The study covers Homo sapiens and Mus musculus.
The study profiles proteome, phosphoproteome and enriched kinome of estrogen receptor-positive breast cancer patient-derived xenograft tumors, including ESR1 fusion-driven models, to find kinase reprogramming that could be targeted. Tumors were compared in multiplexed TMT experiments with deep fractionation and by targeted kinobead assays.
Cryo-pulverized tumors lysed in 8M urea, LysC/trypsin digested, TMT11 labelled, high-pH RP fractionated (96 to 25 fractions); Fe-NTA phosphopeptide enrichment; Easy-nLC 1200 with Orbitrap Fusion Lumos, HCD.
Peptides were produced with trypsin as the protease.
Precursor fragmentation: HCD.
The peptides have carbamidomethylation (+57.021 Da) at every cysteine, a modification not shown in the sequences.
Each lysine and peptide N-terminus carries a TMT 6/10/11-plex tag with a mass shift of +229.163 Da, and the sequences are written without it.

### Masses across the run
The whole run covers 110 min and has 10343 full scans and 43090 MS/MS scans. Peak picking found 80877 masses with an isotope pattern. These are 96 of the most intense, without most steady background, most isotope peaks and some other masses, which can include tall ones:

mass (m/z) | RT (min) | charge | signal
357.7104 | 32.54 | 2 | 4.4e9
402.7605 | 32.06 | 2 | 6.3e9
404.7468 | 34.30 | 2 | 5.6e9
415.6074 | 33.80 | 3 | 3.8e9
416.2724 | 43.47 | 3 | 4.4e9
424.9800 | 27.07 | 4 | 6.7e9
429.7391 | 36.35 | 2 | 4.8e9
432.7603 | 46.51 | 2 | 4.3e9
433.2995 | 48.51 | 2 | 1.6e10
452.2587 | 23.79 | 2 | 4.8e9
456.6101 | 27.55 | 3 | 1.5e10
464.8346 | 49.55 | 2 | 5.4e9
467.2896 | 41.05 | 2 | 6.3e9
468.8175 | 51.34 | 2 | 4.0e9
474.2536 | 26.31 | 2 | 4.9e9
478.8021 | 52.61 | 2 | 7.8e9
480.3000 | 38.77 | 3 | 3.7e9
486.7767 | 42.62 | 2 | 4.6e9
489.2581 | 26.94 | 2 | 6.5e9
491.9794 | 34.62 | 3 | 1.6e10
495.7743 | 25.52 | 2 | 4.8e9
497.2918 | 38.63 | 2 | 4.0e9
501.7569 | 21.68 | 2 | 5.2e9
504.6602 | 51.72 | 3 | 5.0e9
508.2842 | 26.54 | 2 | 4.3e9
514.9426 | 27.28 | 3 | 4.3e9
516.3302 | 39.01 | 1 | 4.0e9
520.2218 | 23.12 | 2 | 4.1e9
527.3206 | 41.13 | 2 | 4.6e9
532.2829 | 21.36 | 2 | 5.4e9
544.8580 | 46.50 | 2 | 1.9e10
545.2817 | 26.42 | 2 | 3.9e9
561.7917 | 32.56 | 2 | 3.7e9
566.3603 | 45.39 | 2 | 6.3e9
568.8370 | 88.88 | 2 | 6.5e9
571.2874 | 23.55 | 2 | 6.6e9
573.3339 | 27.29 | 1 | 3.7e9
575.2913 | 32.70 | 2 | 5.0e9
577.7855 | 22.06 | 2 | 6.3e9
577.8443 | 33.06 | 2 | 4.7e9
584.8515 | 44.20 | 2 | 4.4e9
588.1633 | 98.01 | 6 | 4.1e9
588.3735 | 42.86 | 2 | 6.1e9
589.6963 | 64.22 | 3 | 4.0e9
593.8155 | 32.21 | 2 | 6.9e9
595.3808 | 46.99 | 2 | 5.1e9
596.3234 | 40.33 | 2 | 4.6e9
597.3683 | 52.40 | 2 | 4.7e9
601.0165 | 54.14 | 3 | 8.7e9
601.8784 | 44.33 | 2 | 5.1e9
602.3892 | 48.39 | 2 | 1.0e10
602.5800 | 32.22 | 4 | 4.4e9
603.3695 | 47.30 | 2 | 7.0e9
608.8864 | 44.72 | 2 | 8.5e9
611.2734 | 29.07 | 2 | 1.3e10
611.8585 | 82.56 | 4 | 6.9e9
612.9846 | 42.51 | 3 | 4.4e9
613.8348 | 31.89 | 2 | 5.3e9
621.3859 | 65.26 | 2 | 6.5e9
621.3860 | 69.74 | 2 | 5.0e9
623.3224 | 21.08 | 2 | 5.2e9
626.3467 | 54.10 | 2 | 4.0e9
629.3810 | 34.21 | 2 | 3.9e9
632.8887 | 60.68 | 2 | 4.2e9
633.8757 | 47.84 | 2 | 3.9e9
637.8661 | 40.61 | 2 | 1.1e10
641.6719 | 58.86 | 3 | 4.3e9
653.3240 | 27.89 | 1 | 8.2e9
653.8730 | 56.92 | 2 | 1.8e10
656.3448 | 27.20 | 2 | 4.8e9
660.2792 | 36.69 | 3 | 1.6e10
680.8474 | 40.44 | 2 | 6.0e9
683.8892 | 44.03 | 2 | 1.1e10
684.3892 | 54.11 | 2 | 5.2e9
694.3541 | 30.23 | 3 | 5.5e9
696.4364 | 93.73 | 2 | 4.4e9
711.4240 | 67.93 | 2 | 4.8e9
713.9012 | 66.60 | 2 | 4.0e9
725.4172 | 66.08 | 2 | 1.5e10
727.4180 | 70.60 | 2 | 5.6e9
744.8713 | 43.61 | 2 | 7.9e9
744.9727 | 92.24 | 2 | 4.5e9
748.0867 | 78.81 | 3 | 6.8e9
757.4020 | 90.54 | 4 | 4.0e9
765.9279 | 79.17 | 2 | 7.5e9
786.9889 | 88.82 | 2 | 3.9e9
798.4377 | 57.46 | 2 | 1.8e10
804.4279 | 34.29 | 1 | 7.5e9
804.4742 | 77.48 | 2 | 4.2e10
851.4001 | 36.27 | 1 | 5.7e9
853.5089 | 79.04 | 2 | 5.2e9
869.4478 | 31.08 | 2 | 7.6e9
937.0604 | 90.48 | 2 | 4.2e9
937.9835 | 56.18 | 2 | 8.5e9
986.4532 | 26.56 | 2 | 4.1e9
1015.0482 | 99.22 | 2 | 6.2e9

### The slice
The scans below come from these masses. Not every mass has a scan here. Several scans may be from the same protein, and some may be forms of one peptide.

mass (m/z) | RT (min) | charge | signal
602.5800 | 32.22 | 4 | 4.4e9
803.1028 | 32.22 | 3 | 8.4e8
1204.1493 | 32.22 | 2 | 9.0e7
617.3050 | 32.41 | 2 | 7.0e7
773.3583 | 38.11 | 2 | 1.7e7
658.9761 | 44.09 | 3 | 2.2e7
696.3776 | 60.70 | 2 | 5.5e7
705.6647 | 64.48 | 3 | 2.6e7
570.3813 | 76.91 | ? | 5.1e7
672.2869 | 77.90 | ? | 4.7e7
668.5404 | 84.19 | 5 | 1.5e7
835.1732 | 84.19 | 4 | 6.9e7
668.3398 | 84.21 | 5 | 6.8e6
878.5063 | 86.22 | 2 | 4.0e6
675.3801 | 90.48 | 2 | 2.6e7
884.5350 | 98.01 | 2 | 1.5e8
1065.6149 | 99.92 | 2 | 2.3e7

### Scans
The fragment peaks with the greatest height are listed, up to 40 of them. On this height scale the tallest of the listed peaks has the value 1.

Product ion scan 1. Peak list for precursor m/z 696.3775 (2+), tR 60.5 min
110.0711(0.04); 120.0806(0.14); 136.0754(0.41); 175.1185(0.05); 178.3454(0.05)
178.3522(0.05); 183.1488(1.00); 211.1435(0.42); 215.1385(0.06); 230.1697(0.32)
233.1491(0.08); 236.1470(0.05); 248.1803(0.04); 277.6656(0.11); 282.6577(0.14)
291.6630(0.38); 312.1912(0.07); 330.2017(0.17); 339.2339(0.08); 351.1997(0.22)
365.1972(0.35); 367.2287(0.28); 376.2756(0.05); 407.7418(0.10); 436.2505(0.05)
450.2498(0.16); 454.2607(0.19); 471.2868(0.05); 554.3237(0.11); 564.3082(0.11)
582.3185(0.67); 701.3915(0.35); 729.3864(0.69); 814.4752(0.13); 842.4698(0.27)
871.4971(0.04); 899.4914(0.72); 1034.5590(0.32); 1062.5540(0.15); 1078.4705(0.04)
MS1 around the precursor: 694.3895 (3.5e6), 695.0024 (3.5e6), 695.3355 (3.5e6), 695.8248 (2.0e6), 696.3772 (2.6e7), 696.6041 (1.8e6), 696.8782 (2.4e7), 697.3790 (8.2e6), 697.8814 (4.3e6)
Explained peaks: {"233.1491": "y2+ +IT", "330.2017": "y3+ +P", "367.2287": "b1+ +H", "454.2607": "b2+ +S", "582.3185": "b3+ +Q", "729.3864": "b4+ +F", "842.4698": "b5+ +I", "899.4914": "b6+ +G", "450.2498": "b6++", "1062.5540": "b7+ +Y", "215.1385": "y2-H2O+", "312.1912": "y3-H2O+", "436.2505": "b2-H2O+", "564.3082": "b3-H2O+", "339.2339": "a1+", "554.3237": "a3+", "701.3915": "a4+", "814.4752": "a5+", "871.4971": "a6+", "1034.5590": "a7+", "183.1488": "int. PI-CO", "211.1435": "int. PI", "110.0711": "imm. H", "120.0806": "imm. F", "136.0754": "imm. Y", "230.1697": "tag ion"}
Call: HSQFIGYPIT (0.50); else HSQFLGYPIT (0.50)
I/L variants: identical fragment masses.

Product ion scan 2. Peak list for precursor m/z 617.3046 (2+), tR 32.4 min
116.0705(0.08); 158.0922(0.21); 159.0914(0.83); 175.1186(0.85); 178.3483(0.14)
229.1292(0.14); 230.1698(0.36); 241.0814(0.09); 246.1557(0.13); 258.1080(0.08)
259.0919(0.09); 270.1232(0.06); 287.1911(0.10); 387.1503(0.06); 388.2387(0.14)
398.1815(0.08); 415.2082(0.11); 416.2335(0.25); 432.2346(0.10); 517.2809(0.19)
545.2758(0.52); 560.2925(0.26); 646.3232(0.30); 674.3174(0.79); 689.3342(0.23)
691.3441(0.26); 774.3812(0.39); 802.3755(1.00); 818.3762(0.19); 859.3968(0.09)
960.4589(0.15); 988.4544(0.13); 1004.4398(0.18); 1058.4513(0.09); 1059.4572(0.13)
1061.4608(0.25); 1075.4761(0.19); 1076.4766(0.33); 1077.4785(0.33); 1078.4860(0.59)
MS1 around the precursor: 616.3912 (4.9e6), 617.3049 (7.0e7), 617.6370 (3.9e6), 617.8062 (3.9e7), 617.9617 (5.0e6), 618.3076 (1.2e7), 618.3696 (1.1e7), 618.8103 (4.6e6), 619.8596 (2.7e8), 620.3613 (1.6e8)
Explained peaks: {"175.1186": "y1+ +R", "246.1557": "y2+ +A", "432.2346": "y3+ +W", "560.2925": "y4+ +Q", "689.3342": "y5+ +E", "818.3762": "y6+ +E", "287.1911": "b1+ +G", "416.2335": "b2+ +E", "545.2758": "b3+ +E", "674.3174": "b4+ +E", "802.3755": "b5+ +Q", "988.4544": "b6+ +W", "158.0922": "y1-NH3+", "229.1292": "y2-NH3+", "415.2082": "y3-NH3+", "388.2387": "a2+", "517.2809": "a3+", "646.3232": "a4+", "774.3812": "a5+", "960.4589": "a6+", "241.0814": "int. EE-H2O", "258.1080": "int. EQ", "259.0919": "int. EE", "387.1503": "int. EEQ", "159.0914": "imm. W", "230.1698": "tag ion"}
Call: GEEEQWAR (0.99)

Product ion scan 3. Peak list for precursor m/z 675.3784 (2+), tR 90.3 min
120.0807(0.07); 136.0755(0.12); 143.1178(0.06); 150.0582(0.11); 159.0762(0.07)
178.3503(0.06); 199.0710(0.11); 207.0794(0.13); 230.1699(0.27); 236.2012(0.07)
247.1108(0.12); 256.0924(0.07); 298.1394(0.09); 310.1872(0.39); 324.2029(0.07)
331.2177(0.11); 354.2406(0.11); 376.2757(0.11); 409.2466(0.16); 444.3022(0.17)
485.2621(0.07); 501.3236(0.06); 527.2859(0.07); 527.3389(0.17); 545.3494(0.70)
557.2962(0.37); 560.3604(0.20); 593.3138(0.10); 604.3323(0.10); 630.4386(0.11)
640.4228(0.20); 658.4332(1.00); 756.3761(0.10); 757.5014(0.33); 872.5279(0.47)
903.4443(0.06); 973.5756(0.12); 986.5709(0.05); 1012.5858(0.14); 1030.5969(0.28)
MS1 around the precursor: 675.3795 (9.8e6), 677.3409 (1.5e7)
Explained peaks: {"150.0582": "y1+ +M", "207.0794": "y2+ +G", "331.2177": "b1+ +T", "444.3022": "b2+ +L", "545.3494": "b3+ +T", "658.4332": "b4+ +I", "757.5014": "b5+ +V", "872.5279": "b6+ +D", "973.5756": "b7+ +T", "1030.5969": "b8+ +G", "527.3389": "b3-H2O+", "640.4228": "b4-H2O+", "1012.5858": "b8-H2O+", "630.4386": "a4+", "159.0762": "int. TG", "230.1699": "tag ion"}
Call: TLTIVDTGIGM (0.50); else TLTLVDTGIGM (0.50)
I/L variants: identical fragment masses.

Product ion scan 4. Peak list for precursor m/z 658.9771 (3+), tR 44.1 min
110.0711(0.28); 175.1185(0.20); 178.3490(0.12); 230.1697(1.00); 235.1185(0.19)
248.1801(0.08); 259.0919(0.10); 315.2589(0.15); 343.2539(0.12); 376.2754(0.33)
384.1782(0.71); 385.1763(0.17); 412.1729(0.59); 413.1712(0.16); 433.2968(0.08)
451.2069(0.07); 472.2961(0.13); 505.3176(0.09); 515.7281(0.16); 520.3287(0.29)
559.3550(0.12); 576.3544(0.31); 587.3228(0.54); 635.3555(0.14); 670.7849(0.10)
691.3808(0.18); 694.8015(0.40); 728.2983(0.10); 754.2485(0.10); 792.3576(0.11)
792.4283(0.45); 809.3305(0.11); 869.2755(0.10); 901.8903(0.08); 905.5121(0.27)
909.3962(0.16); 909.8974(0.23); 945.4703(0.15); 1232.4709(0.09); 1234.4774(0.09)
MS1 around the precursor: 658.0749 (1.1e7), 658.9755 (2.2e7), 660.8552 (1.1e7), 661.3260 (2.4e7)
Explained peaks: {"376.2754": "y1+ +K", "433.2968": "y2+ +G", "520.3287": "y3+ +S", "635.3555": "y4+ +D", "451.2069": "y6++ +E[Cation:Na]D", "515.7281": "y7++ +E", "694.8015": "y11++", "343.2539": "b1+ +I", "472.2961": "b2+ +E", "587.3228": "b3+ +D", "945.4703": "b7+", "315.2589": "a1+", "230.1697": "tag ion"}
Call: IEDVGSDEEDDSGK with a sodium ion in place of a proton (+21.982 Da) (unlocalised) (0.90)

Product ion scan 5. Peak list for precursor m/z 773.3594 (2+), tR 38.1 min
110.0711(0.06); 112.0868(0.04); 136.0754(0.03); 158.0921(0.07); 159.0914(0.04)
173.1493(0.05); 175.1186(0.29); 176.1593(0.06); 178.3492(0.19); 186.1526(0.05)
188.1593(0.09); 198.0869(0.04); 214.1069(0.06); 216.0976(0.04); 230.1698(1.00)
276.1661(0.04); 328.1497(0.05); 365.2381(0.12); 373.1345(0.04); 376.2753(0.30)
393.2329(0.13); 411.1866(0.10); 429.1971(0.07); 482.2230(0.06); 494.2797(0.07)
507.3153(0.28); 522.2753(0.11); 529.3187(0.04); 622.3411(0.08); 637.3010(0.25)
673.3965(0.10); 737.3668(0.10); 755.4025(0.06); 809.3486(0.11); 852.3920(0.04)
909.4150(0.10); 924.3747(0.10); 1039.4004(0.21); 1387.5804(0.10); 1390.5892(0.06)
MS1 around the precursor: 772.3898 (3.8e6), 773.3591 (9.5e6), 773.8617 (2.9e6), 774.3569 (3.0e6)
Explained peaks: {"376.2753": "y1+ +K", "507.3153": "y2+ +M", "622.3411": "y3+ +D", "737.3668": "y4+ +D", "852.3920": "y5+ +D", "909.4150": "y6+ +G", "393.2329": "b1+ +Y", "522.2753": "b2+ +E", "637.3010": "b3+ +D", "809.3486": "b5+ +GD", "924.3747": "b6+ +D", "1039.4004": "b7+ +D", "365.2381": "a1+", "494.2797": "a2+", "136.0754": "imm. Y", "230.1698": "tag ion"}
Call: YEDGDDDMK (0.99)

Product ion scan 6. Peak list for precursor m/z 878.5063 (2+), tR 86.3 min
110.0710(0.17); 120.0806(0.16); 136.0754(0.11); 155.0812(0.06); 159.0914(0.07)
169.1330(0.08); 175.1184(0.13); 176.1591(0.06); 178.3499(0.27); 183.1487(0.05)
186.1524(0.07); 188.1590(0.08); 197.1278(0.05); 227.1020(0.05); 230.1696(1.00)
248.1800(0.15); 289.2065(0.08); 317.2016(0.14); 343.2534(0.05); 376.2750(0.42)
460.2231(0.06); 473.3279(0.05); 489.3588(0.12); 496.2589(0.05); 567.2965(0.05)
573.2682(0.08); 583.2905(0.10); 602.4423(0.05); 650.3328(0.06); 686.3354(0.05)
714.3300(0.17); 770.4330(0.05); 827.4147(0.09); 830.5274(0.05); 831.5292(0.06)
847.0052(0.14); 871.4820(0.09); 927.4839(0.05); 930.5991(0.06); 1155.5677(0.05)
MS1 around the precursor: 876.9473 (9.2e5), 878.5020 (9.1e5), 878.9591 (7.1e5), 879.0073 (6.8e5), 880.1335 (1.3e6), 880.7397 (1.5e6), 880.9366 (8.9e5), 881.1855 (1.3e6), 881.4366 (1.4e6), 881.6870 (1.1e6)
Explained peaks: {"376.2750": "y1+ +K", "489.3588": "y2+ +L", "602.4423": "y3+ +L", "830.5274": "y5+ +NN", "317.2016": "b1+ +S", "567.2965": "b3+ +YS", "714.3300": "b4+ +M[Oxidation]", "827.4147": "b5+ +I", "650.3328": "b4-CH4SO+", "289.2065": "a1+", "686.3354": "a4+", "136.0754": "imm. Y", "230.1696": "tag ion"}
Call: SYSM[Oxidation]IVNNLLK (0.99)

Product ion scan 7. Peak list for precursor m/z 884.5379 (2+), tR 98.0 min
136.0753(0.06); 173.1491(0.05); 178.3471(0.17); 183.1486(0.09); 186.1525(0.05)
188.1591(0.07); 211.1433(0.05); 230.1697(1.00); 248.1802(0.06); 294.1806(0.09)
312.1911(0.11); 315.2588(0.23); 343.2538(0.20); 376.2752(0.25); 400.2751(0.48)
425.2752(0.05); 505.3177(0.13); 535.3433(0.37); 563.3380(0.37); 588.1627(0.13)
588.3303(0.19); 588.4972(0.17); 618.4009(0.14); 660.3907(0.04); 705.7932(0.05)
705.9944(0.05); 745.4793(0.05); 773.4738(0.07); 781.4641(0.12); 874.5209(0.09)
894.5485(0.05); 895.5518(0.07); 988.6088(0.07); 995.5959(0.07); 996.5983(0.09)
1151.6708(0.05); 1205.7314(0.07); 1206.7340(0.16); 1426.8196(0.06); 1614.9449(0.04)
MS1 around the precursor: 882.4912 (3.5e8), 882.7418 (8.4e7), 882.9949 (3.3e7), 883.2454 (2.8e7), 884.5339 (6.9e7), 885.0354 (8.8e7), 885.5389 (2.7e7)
Explained peaks: {"376.2752": "y1+ +K", "505.3177": "y2+ +E", "618.4009": "y3+ +L", "781.4641": "y4+ +Y", "894.5485": "y5+ +L", "995.5959": "y6+ +T", "1205.7314": "y8+ +PI", "343.2538": "b1+ +I", "400.2751": "b2+ +G", "563.3380": "b3+ +Y", "660.3907": "b4+ +P", "773.4738": "b5+ +I", "874.5209": "b6+ +T", "315.2588": "a1+", "535.3433": "a3+", "745.4793": "a5+", "183.1486": "int. PI-CO", "211.1433": "int. PI", "294.1806": "int. PIT-H2O", "312.1911": "int. PIT", "425.2752": "int. PITL", "136.0753": "imm. Y", "230.1697": "tag ion", "996.5983": "y6+ isotope"}
Call: IGYPITLYLEK (0.50); else LGYPITLYLEK (0.50)
I/L variants: identical fragment masses.

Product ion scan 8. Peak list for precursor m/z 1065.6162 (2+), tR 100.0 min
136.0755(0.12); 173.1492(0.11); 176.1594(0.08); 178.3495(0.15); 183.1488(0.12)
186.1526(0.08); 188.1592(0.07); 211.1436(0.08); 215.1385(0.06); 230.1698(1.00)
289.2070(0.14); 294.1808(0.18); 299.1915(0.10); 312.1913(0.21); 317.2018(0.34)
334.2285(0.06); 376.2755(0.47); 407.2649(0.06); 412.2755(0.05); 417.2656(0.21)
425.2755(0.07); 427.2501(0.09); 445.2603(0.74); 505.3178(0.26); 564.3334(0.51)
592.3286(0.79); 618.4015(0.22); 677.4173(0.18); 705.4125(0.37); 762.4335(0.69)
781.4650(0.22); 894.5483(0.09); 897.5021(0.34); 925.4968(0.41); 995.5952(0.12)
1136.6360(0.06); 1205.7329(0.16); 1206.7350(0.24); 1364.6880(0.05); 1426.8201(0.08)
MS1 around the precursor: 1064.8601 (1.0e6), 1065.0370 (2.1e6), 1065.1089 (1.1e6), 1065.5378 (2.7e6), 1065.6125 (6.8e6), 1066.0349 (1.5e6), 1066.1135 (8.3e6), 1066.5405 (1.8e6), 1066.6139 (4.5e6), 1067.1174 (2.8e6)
Explained peaks: {"376.2755": "y1+ +K", "505.3178": "y2+ +E", "618.4015": "y3+ +L", "781.4650": "y4+ +Y", "894.5483": "y5+ +L", "995.5952": "y6+ +T", "1205.7329": "y8+ +PI", "317.2018": "b1+ +S", "445.2603": "b2+ +Q", "592.3286": "b3+ +F", "705.4125": "b4+ +I", "762.4335": "b5+ +G", "925.4968": "b6+ +Y", "427.2501": "b2-H2O+", "289.2070": "a1+", "417.2656": "a2+", "564.3334": "a3+", "677.4173": "a4+", "897.5021": "a6+", "183.1488": "int. PI-CO", "211.1436": "int. PI", "215.1385": "int. IT", "294.1808": "int. PIT-H2O", "312.1913": "int. PIT", "425.2755": "int. PITL", "136.0755": "imm. Y", "230.1698": "tag ion", "1206.7350": "y8+ isotope"}
Call: SQFIGYPITLYLEK (0.50); else SQFLGYPITLYLEK (0.50)
I/L variants: identical fragment masses.

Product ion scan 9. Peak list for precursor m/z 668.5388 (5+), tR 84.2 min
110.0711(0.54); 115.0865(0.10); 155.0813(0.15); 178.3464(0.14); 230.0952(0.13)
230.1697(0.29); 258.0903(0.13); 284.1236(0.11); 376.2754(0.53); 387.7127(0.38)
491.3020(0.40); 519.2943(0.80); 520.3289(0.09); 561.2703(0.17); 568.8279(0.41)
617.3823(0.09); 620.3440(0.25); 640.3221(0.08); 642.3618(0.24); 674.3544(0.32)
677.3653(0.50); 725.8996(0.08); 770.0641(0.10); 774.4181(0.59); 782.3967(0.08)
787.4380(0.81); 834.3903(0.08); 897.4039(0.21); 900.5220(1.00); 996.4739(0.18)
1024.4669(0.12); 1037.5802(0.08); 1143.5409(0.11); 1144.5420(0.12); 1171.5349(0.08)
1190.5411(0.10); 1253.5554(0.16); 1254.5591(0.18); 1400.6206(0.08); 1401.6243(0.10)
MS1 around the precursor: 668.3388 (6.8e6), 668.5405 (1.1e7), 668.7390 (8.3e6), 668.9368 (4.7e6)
Explained peaks: {"376.2754": "y1+ +K", "491.3020": "y2+ +D", "620.3440": "y3+ +E", "677.3653": "y4+ +G", "774.4181": "y5+ +P", "387.7127": "y5++", "561.2703": "b3+ +DSE", "674.3544": "b4+ +L", "787.4380": "b5+ +L", "900.5220": "b6+ +I", "1037.5802": "b7+ +H", "519.2943": "b7++", "568.8279": "b8++ +V", "642.3618": "b9++ +F", "155.0813": "int. PG", "230.0952": "int. PC-CO", "258.0903": "int. PC", "284.1236": "int. PGE", "110.0711": "imm. H", "230.1697": "tag ion"}
Call: DSELLIHVFPCVPERPGMPCPGEDK selected as M+1 (0.99)

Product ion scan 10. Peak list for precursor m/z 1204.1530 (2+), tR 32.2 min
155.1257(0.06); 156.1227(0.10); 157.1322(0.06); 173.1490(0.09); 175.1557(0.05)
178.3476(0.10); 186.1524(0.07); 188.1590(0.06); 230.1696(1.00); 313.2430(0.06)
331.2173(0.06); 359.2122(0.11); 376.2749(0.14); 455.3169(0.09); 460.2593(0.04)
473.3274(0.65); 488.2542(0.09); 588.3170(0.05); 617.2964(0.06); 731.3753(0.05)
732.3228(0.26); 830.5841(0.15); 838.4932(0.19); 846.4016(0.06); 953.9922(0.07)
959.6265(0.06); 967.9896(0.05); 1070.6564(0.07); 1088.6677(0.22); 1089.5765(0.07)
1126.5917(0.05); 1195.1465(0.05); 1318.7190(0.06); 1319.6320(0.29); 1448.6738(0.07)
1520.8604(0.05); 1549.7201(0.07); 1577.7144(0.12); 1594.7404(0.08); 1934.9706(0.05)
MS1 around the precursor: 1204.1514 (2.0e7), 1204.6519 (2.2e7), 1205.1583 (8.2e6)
Explained peaks: {"376.2749": "y1+ +K", "473.3274": "y2+ +P", "830.5841": "y3+ +K", "959.6265": "y4+ +E", "1088.6677": "y5+ +E", "1318.7190": "y7+ +DD", "838.4932": "y8++ +K", "359.2122": "b1+ +E", "488.2542": "b2+ +E", "617.2964": "b3+ +E", "732.3228": "b4+ +D", "1089.5765": "b5+ +K", "1319.6320": "b7+ +DD", "1448.6738": "b8+ +E", "1577.7144": "b9+ +E", "1934.9706": "b10+ +K", "967.9896": "b10++", "455.3169": "y2-H2O+", "1070.6564": "y5-H2O+", "331.2173": "a1+", "460.2593": "a2+", "1549.7201": "a9+", "1195.1465": "prec-H2O++", "588.3170": "int. DKD", "731.3753": "int. EEDK", "230.1696": "tag ion"}
Call: EEEDKDDEEKPK (0.99)

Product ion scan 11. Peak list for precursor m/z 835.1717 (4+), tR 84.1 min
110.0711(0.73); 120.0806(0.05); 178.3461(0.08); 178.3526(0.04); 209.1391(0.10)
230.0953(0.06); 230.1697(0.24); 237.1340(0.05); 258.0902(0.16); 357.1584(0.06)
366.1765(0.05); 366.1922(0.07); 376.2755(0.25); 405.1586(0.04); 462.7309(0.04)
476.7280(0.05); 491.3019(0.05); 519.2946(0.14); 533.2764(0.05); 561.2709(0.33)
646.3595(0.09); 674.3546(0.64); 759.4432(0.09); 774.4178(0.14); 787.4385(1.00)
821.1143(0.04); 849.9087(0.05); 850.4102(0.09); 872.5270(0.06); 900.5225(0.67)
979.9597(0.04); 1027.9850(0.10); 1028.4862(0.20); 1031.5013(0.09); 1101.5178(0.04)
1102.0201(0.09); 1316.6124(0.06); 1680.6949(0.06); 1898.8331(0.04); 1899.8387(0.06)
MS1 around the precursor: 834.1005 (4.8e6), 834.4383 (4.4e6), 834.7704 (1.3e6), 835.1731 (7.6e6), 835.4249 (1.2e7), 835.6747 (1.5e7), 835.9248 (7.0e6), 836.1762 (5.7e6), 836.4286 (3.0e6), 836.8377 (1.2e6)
Explained peaks: {"376.2755": "y1+ +K", "491.3019": "y2+ +D", "774.4178": "y5+ +PGE", "1031.5013": "y7+ +PC", "1316.6124": "y10+ +PGM", "849.9087": "y13++ +PER", "1027.9850": "y16++ +PCV", "1101.5178": "y17++ +F", "561.2709": "b3+ +DSE", "674.3546": "b4+ +L", "787.4385": "b5+ +L", "900.5225": "b6+ +I", "519.2946": "b7++ +H", "533.2764": "a3+", "646.3595": "a4+", "759.4432": "a5+", "872.5270": "a6+", "209.1391": "int. HV-CO", "230.0953": "int. PC-CO", "237.1340": "int. HV", "258.0902": "int. PC", "357.1584": "int. PCV", "405.1586": "int. FPC", "110.0711": "imm. H", "120.0806": "imm. F", "230.1697": "tag ion", "850.4102": "y13++ isotope", "1028.4862": "y16++ isotope", "1102.0201": "y17++ isotope"}
Call: DSELLIHVFPCVPERPGMPCPGEDK (0.99)

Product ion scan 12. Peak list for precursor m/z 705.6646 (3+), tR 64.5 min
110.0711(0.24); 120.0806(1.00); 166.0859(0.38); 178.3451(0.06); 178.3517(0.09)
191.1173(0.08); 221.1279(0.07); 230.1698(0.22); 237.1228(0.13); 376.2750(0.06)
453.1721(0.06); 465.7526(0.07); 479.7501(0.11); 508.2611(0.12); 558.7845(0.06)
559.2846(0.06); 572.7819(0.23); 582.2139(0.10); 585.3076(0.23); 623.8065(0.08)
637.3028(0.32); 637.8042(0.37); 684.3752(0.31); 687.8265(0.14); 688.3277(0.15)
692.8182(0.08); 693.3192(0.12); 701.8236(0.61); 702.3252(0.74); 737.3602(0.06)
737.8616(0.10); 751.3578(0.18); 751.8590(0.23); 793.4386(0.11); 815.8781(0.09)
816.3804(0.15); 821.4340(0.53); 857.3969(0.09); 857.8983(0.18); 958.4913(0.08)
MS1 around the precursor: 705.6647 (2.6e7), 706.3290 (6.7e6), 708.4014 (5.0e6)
Explained peaks: {"166.0859": "y1+ +F", "237.1228": "y2+ +A", "585.3076": "b3+ +PEE", "684.3752": "b4+ +V", "821.4340": "b5+ +H", "958.4913": "b6+ +H", "479.7501": "b6++", "508.2611": "b7++ +G", "572.7819": "b8++ +E", "637.3028": "b9++ +E", "701.8236": "b10++ +E", "751.3578": "b11++ +V", "815.8781": "b12++ +E", "692.8182": "b10-H2O++", "857.3969": "b13-H2O++", "793.4386": "a5+", "453.1721": "int. HGEE", "110.0711": "imm. H", "120.0806": "imm. F", "230.1698": "tag ion", "637.8042": "b9++ isotope", "693.3192": "b10-H2O++ isotope", "702.3252": "b10++ isotope", "751.8590": "b11++ isotope", "816.3804": "b12++ isotope"}
Call: PEEVHHGEEEVETFAF (0.99)

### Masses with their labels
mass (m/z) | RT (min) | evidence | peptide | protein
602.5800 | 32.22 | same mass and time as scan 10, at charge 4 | EEEDKDDEEKPK | HSP90AB1 (or a close relative)
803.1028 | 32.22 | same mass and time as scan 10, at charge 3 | EEEDKDDEEKPK | HSP90AB1 (or a close relative)
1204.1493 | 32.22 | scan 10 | EEEDKDDEEKPK | HSP90AB1 (or a close relative)
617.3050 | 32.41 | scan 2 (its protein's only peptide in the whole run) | GEEEQWAR | BBC3 (rests on one peptide)
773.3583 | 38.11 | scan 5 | YEDGDDDMK | CACYBP
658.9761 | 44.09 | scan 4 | IEDVGSDEEDDSGK plus a sodium ion in place of a proton (+21.982 Da), site not determined | HSP90AB1 (or a close relative)
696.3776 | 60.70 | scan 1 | HSQFIGYPIT (I or L uncertain) | HSP90AB1 (or a close relative)
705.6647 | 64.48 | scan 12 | PEEVHHGEEEVETFAF | HSP90AB1 (or a close relative)
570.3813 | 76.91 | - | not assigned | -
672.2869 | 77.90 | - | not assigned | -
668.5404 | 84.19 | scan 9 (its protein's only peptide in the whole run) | DSELLIHVFPCVPERPGMPCPGEDK selected as M+1 | PRKCI (rests on one peptide)
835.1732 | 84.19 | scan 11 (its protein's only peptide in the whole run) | DSELLIHVFPCVPERPGMPCPGEDK | PRKCI (rests on one peptide)
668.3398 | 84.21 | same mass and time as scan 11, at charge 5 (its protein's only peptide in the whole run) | DSELLIHVFPCVPERPGMPCPGEDK | PRKCI (rests on one peptide)
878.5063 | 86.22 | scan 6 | SYSM[Oxidation]IVNNLLK | CACYBP
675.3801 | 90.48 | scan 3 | TLTIVDTGIGM (I or L uncertain) | HSP90AB1 (or a close relative)
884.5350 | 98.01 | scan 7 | IGYPITLYLEK (I or L uncertain) | HSP90AB1 (or a close relative)
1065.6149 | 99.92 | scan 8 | SQFIGYPITLYLEK (I or L uncertain) | HSP90AB1 (or a close relative)

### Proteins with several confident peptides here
- Scans 1, 3, 4, 7, 8, 10 and 12: 7 peptides of Heat shock protein HSP 90-beta (HSP90AB1, P08238, Homo sapiens). These scans cover residues 2-17, 83-93, 205-219 and 238-263 of its 724 residues. Each could also come from a close relative.
- Scans 5 and 6: 2 peptides of Calcyclin-binding protein (CACYBP, Q9HB71, Homo sapiens). These scans cover residues 124-134 and 199-207 of its 228 residues.